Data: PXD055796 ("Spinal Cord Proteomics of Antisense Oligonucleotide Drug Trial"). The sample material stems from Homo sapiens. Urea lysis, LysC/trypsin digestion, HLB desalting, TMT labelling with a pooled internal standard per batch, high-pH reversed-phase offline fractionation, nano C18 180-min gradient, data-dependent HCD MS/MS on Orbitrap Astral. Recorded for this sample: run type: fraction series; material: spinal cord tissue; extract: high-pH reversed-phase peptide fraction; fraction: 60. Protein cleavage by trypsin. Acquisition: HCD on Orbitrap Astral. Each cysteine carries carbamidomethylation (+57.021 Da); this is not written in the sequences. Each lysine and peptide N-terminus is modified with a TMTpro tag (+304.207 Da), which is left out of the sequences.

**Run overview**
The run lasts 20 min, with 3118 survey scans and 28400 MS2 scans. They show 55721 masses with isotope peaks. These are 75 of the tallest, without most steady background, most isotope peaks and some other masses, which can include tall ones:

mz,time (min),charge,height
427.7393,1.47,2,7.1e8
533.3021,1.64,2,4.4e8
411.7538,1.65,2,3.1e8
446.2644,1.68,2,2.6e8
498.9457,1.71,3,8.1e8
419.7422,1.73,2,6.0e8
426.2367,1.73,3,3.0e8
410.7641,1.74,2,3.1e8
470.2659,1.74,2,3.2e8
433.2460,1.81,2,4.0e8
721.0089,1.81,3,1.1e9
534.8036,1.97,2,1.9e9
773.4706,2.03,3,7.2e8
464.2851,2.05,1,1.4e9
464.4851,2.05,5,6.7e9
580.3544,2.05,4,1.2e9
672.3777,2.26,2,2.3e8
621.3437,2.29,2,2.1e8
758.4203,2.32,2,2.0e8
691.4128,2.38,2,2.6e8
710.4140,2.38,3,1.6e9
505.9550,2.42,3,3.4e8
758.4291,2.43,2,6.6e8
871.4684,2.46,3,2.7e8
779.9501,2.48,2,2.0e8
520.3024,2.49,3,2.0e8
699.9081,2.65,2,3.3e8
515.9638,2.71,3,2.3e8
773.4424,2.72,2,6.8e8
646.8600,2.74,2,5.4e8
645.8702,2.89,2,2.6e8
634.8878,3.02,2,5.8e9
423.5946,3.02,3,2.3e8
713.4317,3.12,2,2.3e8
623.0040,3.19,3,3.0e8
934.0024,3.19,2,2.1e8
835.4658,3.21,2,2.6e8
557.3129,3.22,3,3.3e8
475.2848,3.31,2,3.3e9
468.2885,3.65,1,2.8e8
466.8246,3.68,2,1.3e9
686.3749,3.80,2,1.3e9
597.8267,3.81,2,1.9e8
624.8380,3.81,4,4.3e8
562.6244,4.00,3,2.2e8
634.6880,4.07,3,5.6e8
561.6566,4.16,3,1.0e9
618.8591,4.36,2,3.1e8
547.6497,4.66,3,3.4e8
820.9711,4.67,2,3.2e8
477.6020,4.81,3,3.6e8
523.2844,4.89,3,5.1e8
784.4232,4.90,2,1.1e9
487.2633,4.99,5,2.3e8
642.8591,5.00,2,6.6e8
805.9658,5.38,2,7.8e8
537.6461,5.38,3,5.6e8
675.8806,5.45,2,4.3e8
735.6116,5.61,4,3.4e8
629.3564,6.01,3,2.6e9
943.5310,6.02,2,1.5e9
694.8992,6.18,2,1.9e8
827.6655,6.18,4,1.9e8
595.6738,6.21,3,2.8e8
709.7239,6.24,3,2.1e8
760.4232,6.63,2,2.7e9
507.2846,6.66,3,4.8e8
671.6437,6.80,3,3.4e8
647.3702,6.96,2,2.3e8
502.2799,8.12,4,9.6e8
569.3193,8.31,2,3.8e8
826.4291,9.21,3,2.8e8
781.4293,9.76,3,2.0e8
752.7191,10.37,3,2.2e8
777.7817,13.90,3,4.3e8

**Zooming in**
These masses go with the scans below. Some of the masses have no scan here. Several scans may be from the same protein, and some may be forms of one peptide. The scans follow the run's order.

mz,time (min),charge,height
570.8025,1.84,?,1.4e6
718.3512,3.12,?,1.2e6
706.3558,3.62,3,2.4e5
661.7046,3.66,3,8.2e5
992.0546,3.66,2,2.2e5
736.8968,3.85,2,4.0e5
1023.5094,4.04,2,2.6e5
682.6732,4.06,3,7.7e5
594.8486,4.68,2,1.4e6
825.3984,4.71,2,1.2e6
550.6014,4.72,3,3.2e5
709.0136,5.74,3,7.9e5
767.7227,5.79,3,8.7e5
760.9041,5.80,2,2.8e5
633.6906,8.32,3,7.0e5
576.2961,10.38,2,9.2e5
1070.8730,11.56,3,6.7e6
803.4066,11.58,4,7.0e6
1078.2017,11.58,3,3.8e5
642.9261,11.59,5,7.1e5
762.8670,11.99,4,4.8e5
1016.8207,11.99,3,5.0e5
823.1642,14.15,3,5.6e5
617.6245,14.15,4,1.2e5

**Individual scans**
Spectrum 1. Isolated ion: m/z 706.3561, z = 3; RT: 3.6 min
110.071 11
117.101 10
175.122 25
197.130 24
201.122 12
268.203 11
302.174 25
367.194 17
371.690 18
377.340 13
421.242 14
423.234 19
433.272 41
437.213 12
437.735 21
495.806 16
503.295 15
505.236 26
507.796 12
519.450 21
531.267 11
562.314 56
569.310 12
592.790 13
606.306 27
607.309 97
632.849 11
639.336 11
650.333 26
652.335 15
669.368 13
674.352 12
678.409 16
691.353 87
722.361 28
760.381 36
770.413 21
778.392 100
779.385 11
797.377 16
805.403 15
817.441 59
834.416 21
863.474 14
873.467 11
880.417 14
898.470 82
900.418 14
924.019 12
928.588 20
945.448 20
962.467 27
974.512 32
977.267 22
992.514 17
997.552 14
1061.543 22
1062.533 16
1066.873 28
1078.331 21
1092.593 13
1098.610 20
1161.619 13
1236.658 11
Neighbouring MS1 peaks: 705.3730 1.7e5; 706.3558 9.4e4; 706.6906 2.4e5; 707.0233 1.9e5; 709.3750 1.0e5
Plausible peptides:
  QEESITVQTM[+15.9949]M[+15.9949]NTLR, 99%
Source protein: Secernin-1 (SCRN1, Q12765)
Labelled peaks:
175.122 y1
302.174 internal SIT
433.272 b1
503.295 y4
505.236 y8-NH3 2+
562.314 b2
650.333 y5
691.353 b3
760.381 b4-H2O
778.392 b4
797.377 y6
834.416 y7-CH4SO
873.467 b5-H2O
880.417 y7-H2O
974.512 b6-H2O
992.514 b6
1061.543 y9-CH4SO

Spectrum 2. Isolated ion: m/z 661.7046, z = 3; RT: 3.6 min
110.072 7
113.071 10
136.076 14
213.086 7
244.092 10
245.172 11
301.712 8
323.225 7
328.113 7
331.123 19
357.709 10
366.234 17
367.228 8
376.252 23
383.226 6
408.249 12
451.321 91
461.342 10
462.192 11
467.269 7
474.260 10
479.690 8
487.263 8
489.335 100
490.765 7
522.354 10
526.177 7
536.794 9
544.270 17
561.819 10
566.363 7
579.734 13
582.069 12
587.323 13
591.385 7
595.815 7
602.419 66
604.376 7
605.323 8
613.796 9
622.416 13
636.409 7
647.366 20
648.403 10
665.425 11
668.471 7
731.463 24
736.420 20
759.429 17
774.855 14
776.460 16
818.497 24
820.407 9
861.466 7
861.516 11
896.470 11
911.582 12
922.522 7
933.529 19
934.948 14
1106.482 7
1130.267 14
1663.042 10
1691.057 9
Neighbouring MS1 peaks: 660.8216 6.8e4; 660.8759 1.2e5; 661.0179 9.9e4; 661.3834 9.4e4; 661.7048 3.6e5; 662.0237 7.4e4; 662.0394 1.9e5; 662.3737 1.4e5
Plausible peptides:
  AIIESDQEQGR[+0.9840]K, 90%
Source protein: Secernin-1 (SCRN1, Q12765)
Labelled peaks:
244.092 internal DQ
331.123 internal SDQ
376.252 b1
451.321 y1
461.342 a2
489.335 b2
591.385 y2-NH3
602.419 b3
648.403 y3-NH3
665.425 y3
731.463 b4
776.460 y4-NH3
818.497 b5
922.522 y5
933.529 b6

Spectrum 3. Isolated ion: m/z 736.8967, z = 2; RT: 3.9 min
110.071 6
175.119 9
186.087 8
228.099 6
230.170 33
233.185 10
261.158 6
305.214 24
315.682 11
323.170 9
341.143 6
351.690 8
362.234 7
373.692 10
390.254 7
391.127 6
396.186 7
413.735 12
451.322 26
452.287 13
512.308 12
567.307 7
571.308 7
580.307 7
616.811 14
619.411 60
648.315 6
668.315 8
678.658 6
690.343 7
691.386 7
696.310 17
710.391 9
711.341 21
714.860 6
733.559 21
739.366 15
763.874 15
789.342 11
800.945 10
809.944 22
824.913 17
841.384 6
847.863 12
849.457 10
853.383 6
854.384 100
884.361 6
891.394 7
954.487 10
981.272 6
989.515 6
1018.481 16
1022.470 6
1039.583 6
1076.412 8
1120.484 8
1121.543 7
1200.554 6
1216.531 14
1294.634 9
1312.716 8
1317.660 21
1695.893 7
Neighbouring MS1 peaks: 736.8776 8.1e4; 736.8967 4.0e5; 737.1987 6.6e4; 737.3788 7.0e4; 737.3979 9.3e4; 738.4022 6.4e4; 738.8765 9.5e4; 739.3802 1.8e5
Plausible peptides:
  FGDDDPAK, 95%
Source protein: Secernin-1 (SCRN1, Q12765)
Labelled peaks:
305.214 cleaved tag
451.322 y1
452.287 b1
619.411 y3
739.366 b4
849.457 y5
854.384 b5
1022.470 b7

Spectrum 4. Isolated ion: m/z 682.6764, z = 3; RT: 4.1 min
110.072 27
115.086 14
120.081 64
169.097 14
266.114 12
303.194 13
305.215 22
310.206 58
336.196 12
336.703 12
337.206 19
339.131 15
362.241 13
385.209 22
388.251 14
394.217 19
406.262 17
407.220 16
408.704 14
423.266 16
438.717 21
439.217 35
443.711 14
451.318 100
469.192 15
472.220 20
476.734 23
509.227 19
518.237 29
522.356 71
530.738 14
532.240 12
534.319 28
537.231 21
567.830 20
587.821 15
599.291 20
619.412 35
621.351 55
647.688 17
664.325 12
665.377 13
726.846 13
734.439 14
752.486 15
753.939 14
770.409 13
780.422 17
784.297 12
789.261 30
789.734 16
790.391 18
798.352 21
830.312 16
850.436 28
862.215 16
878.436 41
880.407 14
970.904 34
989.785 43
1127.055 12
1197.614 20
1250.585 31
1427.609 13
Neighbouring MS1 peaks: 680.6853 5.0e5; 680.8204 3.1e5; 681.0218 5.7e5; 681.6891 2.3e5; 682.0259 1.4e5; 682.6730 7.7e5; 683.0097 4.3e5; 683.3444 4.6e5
Compared with scan 3, this peptide measures about 573.23 Da heavier. Recurring here: scan 3's y1 and y3. Moved by the same mass: that scan's b5 to 1427.609 (b10 here).
Plausible peptides:
  TQSPCFGDDDPAK, 99%
Source protein: Secernin-1 (SCRN1, Q12765)
Labelled peaks:
120.081 Imm-F
305.215 cleaved tag
310.206 y3 2+
406.262 b1
451.318 y1
522.356 y2
534.319 b2
619.412 y3
621.351 b3
734.439 y4
850.436 a5
878.436 b5
1427.609 b10

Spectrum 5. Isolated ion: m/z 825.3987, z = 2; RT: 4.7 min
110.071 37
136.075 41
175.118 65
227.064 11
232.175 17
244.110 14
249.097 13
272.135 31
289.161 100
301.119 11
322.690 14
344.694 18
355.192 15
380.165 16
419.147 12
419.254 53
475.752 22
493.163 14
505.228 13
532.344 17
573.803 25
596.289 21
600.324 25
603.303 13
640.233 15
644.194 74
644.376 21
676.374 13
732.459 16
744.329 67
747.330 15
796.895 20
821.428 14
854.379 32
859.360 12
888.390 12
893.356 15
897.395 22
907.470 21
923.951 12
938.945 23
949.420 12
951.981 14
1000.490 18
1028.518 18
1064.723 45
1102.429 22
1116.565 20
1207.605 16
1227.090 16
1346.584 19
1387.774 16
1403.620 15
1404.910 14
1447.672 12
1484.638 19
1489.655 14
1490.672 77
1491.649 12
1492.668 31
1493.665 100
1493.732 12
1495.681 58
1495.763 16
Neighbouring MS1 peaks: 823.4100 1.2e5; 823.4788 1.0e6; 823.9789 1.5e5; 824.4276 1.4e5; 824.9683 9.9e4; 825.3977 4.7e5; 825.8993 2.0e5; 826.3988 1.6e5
Plausible peptides:
  NLCVDYYENR, 99%
Source protein: Cytoplasmic FMR1-interacting protein 1 (CYFIP1, Q7L576)
Labelled peaks:
136.075 Imm-Y
175.118 y1
272.135 y2-NH3
289.161 y2
419.254 b1
532.344 b2
744.329 y5
859.360 y6

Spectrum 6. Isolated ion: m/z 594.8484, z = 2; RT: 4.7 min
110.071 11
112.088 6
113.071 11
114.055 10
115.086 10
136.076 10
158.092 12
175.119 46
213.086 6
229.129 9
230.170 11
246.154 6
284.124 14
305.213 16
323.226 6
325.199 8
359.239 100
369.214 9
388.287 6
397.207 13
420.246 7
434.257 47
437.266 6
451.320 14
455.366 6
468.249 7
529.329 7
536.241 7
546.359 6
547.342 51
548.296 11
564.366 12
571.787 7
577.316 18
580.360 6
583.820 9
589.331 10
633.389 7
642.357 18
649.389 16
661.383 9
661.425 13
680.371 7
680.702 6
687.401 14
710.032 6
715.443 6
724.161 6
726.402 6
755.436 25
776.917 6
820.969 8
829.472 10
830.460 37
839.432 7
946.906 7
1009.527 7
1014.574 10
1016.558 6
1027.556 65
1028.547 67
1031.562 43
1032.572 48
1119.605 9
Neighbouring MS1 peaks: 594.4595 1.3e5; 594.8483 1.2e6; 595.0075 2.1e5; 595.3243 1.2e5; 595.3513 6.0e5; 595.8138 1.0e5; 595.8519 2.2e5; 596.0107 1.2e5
Plausible peptides:
  ELPADLAR, 99%
Source protein: Leucine-rich repeat-containing protein 47 (LRRC47, Q8N1G4)
Labelled peaks:
112.088 Imm-R-NH3
158.092 y1-NH3
175.119 y1
229.129 y2-NH3
246.154 y2
284.124 internal PAD
305.213 cleaved tag
359.239 y3
369.214 y7-H2O 2+
397.207 internal LPAD
434.257 b1
529.329 b2-H2O
547.342 b2
642.357 y6
715.443 b4
755.436 y7
830.460 b5
1014.574 b7

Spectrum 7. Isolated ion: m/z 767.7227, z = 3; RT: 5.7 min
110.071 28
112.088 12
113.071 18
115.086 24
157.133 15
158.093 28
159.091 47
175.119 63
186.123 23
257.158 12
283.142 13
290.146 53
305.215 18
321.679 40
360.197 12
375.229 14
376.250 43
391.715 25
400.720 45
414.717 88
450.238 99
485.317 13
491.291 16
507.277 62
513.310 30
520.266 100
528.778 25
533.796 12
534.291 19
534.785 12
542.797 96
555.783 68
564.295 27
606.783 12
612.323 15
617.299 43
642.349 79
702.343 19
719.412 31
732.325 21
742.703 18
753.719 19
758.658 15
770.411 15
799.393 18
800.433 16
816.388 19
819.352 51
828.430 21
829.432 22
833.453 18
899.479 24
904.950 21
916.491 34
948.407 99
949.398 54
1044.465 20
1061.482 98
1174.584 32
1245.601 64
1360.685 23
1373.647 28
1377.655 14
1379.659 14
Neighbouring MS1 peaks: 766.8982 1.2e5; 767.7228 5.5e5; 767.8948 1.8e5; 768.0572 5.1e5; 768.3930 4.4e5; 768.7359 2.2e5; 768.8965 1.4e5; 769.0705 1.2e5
Plausible peptides:
  AHEWAR[+0.9840]AIIESDQEQGR, 90%
Source protein: Secernin-1 (SCRN1, Q12765)
Labelled peaks:
110.071 Imm-H
112.088 Imm-R-NH3
158.093 y1-NH3
159.091 Imm-W
175.119 y1
257.158 b2 2+
305.215 cleaved tag
321.679 b3 2+
360.197 y3
376.250 b1
414.717 b4 2+
450.238 b5 2+
485.317 a2
513.310 b2
520.266 b6-NH3 2+
528.778 b6 2+
555.783 b7-NH3 2+
564.295 b7 2+
612.323 b8-NH3 2+
617.299 y5
642.349 b3
732.325 y6
800.433 a4
819.352 y7
828.430 b4
829.432 b4 iso1
948.407 y8
1044.465 y9-NH3
1061.482 y9
1245.601 y11

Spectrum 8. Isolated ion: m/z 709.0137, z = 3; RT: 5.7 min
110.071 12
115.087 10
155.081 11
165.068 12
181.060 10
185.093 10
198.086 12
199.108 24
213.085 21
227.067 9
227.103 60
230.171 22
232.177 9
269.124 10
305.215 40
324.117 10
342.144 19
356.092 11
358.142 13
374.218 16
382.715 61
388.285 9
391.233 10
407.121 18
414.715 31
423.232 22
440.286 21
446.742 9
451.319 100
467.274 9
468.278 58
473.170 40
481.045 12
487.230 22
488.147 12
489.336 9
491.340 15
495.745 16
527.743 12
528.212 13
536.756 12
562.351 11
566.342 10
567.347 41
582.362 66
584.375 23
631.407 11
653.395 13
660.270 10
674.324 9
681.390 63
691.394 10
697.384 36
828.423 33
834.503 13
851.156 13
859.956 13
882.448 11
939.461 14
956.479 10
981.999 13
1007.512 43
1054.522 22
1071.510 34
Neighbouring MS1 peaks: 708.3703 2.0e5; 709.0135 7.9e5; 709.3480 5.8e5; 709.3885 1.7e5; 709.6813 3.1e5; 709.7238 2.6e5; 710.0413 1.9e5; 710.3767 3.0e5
Plausible peptides:
  YVNM[+15.9949]QDPEMDMK, 99%
Source protein: NADH dehydrogenase [ubiquinone] iron-sulfur protein 8, mitochondrial (NDUFS8, O00217)
Labelled peaks:
305.215 cleaved tag
358.142 internal PEM
414.715 y4 2+
440.286 a1
451.319 y1
468.278 b1
473.170 internal DPEM
567.347 b2
582.362 y2
653.395 a3
681.390 b3
697.384 y3
828.423 b4
939.461 b5-NH3
956.479 b5
1007.512 b6-CH4SO
1054.522 y6
1071.510 b6

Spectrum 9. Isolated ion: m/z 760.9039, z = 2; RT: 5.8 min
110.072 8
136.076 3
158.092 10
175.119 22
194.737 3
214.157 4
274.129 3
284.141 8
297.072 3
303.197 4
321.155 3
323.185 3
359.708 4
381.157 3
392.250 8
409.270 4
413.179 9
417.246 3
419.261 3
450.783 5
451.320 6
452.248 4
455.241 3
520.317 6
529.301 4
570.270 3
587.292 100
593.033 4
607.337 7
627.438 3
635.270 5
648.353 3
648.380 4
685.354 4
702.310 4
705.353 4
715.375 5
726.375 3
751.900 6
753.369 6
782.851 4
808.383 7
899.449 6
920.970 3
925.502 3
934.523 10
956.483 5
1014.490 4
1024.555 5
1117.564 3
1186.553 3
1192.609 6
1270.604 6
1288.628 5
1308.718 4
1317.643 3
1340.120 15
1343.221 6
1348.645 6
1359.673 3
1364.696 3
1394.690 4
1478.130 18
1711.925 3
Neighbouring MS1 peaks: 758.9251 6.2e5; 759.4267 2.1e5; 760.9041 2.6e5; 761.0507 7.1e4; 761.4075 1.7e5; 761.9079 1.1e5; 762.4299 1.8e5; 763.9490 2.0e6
Plausible peptides:
  SSQIVDPWER, 98%
Source protein: Integrator complex subunit 10 (INTS10, Q9NVR2)
Labelled peaks:
158.092 y1-NH3
175.119 y1
392.250 b1
413.179 internal PWE
570.270 y4-NH3
587.292 y4
607.337 b3
702.310 y5
751.900 prec-H2O 2+
934.523 b6

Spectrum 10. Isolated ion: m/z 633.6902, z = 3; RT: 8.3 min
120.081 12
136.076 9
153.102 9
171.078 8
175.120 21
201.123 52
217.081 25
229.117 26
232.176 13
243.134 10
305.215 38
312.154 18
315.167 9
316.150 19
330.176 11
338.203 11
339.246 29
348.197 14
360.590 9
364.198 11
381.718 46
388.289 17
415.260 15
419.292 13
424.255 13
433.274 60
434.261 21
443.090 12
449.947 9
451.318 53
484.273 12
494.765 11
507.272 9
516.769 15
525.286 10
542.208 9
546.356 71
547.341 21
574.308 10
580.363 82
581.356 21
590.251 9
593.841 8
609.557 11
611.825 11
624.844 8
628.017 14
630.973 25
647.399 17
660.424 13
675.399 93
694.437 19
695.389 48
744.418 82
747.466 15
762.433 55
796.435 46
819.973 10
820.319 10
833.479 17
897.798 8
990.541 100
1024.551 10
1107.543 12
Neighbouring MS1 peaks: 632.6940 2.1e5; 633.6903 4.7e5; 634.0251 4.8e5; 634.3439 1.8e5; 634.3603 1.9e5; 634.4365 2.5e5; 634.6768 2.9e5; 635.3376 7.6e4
Plausible peptides:
  QLESLDLTDEK, 99%
Source protein: Protein FAM118B (FAM118B, Q9BPY3)
Labelled peaks:
201.123 internal SL
217.081 internal ES
229.117 internal LD
243.134 internal LE
305.215 cleaved tag
316.150 internal SLD
348.197 y3 2+
433.274 b1
451.318 y1
546.356 b2
580.363 y2
628.017 prec-NH3 3+
647.399 a3
675.399 b3
695.389 y3
744.418 b4-H2O
762.433 b4
796.435 y4
990.541 b6
1024.551 y6

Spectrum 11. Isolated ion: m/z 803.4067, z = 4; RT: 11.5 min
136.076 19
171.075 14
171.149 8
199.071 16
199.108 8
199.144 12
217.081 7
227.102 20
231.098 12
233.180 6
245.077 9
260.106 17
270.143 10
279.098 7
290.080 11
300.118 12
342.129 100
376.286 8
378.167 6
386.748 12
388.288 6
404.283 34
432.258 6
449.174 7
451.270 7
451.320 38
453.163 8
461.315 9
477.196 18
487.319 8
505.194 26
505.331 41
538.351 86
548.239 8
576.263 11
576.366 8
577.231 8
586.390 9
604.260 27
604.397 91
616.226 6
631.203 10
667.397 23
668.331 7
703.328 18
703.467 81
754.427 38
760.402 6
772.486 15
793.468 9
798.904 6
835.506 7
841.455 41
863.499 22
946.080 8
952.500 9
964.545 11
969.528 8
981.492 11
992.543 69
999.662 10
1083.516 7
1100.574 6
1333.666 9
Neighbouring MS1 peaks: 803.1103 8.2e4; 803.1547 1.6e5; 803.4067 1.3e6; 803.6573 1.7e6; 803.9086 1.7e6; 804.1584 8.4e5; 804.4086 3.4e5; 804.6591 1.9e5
Plausible peptides:
  VTVVCEPEDYVVVSTEMQSSESK, 99%
Source protein: Bifunctional purine biosynthesis protein ATIC (ATIC, P31939)
Labelled peaks:
136.076 Imm-Y
171.149 internal VV-CO
199.071 internal SE-H2O
199.108 internal EP-CO
199.144 internal VV
217.081 internal SE
227.102 internal EP
231.098 internal TE
245.077 internal ED
260.106 internal VC
279.098 internal DY
290.080 internal CE
342.129 internal PED
376.286 a1
378.167 internal DYV
404.283 b1
451.320 y1
487.319 b2-H2O
505.194 internal PEDY
505.331 b2
538.351 y2
586.390 b3-H2O
604.260 internal PEDYV
604.397 b3
667.397 y3
703.328 internal PEDYVV
703.467 b4
754.427 y4
798.904 prec-H2O 4+
835.506 a5
841.455 y5
863.499 b5
952.500 y6-NH3
964.545 a6
969.528 y6
992.543 b6
1333.666 b9

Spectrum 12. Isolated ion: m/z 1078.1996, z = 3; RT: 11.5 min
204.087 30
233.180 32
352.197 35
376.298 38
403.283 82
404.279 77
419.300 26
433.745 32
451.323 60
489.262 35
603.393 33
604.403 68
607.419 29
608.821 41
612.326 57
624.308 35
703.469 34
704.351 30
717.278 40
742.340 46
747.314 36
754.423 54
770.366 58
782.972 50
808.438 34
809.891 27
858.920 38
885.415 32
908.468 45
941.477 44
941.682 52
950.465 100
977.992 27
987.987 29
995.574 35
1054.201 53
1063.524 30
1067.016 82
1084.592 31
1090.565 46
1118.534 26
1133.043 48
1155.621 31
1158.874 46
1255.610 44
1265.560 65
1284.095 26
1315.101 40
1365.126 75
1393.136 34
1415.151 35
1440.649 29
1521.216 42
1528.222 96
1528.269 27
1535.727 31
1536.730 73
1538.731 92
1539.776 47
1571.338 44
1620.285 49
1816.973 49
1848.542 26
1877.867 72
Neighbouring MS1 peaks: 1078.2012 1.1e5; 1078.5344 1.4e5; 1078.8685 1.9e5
Plausible peptides: none found

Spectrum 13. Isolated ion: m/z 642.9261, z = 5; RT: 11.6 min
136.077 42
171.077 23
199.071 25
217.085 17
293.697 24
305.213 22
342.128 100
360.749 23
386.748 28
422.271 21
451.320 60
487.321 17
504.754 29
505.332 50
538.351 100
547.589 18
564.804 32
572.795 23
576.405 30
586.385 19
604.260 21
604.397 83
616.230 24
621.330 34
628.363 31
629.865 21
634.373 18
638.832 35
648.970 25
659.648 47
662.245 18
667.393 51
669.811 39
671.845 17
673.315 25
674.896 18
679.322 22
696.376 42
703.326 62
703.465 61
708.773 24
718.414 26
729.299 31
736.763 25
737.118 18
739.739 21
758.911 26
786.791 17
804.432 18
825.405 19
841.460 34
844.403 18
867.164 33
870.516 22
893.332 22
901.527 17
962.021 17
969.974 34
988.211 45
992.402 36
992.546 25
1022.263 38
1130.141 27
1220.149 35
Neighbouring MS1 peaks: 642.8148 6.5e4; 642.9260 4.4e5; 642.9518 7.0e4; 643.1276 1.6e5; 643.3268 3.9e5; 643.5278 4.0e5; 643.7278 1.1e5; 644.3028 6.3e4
Same neutral mass as scan 11, in a different charge state and at about the same time. Shared peaks include that scan's b2, b3, b4, b6, y1, y2, y3 and y5.
Plausible peptides:
  VTVVCEPEDYVVVSTEMQSSESK, 90%
Source protein: Bifunctional purine biosynthesis protein ATIC (ATIC, P31939)
Labelled peaks:
136.077 Imm-Y
305.213 cleaved tag
342.128 internal PED
451.320 y1
487.321 b2-H2O
505.332 b2
538.351 y2
576.405 a3
586.385 b3-H2O
604.260 internal PEDYV
604.397 b3
667.393 y3
703.326 internal PEDYVV
703.465 b4
841.460 y5
992.546 b6

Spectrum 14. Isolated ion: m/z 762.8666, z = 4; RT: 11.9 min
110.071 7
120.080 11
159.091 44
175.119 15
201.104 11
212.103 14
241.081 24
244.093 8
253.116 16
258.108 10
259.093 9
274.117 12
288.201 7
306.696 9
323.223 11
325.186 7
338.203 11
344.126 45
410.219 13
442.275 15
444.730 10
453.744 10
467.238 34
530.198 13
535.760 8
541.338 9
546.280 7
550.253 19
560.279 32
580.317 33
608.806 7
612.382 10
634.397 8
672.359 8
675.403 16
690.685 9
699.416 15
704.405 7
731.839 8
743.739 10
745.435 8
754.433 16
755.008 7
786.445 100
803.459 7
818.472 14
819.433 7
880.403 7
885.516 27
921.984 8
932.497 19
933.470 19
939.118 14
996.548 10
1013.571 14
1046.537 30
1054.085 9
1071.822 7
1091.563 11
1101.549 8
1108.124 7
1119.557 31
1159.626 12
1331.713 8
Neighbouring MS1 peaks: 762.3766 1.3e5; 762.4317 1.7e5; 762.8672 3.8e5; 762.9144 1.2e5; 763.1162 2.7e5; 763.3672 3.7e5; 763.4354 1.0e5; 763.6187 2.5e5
Plausible peptides:
  HVYDNWPMDWEEEQVSSPNILR, 99%
Source protein: Ubiquitin-like protein 3 (UBL3, O95164)
Labelled peaks:
110.071 Imm-H
159.091 Imm-W
175.119 y1
212.103 internal PN
241.081 internal EE-H2O
258.108 internal EQ
259.093 internal EE
288.201 y2
306.696 y5 2+
325.186 internal PNI
344.126 internal PMD
410.219 b4 2+
442.275 b1
467.238 b5 2+
541.338 b2
560.279 b6 2+
608.806 b7 2+
612.382 y5
699.416 y6
704.405 b3
731.839 b9 2+
786.445 y7
819.433 b4
880.403 b11-H2O 2+
885.516 y8
933.470 b5
996.548 y9-NH3
1013.571 y9
1091.563 a6
1101.549 b6-H2O
1119.557 b6

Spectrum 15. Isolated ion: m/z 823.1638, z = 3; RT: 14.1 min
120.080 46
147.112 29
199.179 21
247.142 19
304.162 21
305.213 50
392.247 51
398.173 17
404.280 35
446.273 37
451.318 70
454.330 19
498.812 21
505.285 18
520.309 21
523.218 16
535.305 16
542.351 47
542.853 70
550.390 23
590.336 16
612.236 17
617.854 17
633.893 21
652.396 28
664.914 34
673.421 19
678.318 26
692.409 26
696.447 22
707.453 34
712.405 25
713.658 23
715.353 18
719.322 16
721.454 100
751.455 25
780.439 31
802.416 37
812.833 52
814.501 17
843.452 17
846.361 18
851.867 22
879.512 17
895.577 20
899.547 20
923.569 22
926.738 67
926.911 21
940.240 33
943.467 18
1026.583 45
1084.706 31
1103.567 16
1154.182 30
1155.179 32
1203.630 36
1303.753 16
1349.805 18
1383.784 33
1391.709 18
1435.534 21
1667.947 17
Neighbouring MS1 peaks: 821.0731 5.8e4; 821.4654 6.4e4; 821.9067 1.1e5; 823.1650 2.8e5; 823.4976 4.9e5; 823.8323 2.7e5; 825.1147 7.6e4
Plausible peptides:
  SIFKPFIFVDDVK, 99%
Source protein: Secernin-1 (SCRN1, Q12765)
Labelled peaks:
120.080 Imm-F
305.213 cleaved tag
392.247 b1
451.318 y1
505.285 y6-NH3 2+
542.853 b4 2+
550.390 y2
652.396 b3
664.914 b6 2+
692.409 y9 2+
721.454 b7 2+
780.439 y4
879.512 y5
899.547 y10-H2O 2+
1026.583 y6
1084.706 b4
1383.784 y9

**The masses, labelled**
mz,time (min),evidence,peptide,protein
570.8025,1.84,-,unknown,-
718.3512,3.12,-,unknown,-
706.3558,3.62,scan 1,QEESITVQTM[+15.9949]M[+15.9949]NTLR,SCRN1
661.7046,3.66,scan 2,AIIESDQEQGR[+0.9840]K,SCRN1
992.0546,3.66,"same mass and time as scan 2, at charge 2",AIIESDQEQGR[+0.9840]K,SCRN1
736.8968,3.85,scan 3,FGDDDPAK,SCRN1
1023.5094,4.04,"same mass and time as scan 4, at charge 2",TQSPCFGDDDPAK,SCRN1
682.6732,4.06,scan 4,TQSPCFGDDDPAK,SCRN1
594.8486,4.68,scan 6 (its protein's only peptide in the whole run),ELPADLAR,LRRC47 (rests on one peptide)
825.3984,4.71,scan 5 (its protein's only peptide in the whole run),NLCVDYYENR,CYFIP1 (rests on one peptide)
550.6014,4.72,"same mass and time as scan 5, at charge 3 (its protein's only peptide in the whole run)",NLCVDYYENR,CYFIP1 (rests on one peptide)
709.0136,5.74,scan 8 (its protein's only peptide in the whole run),YVNM[+15.9949]QDPEMDMK,NDUFS8 (rests on one peptide)
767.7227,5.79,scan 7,AHEWAR[+0.9840]AIIESDQEQGR,SCRN1
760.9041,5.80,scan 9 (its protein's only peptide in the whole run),SSQIVDPWER,INTS10 (rests on one peptide)
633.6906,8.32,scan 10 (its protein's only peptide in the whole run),QLESLDLTDEK,FAM118B (rests on one peptide)
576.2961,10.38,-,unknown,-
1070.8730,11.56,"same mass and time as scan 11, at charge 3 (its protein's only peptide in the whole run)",VTVVCEPEDYVVVSTEMQSSESK,ATIC (rests on one peptide)
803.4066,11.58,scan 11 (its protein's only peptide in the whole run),VTVVCEPEDYVVVSTEMQSSESK,ATIC (rests on one peptide)
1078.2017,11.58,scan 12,unknown,-
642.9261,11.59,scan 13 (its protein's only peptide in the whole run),VTVVCEPEDYVVVSTEMQSSESK,ATIC (rests on one peptide)
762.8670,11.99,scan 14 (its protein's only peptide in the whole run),HVYDNWPMDWEEEQVSSPNILR,UBL3 (rests on one peptide)
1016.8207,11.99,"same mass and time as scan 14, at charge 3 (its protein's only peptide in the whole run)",HVYDNWPMDWEEEQVSSPNILR,UBL3 (rests on one peptide)
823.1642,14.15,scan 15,SIFKPFIFVDDVK,SCRN1
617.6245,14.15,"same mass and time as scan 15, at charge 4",SIFKPFIFVDDVK,SCRN1

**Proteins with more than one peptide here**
- Scans 1, 2, 3, 4, 7 and 15: 6 peptides of Secernin-1 (SCRN1, Q12765). These scans cover residues 245-259, 303-315, 320-332 and 350-367 of its 414 residues.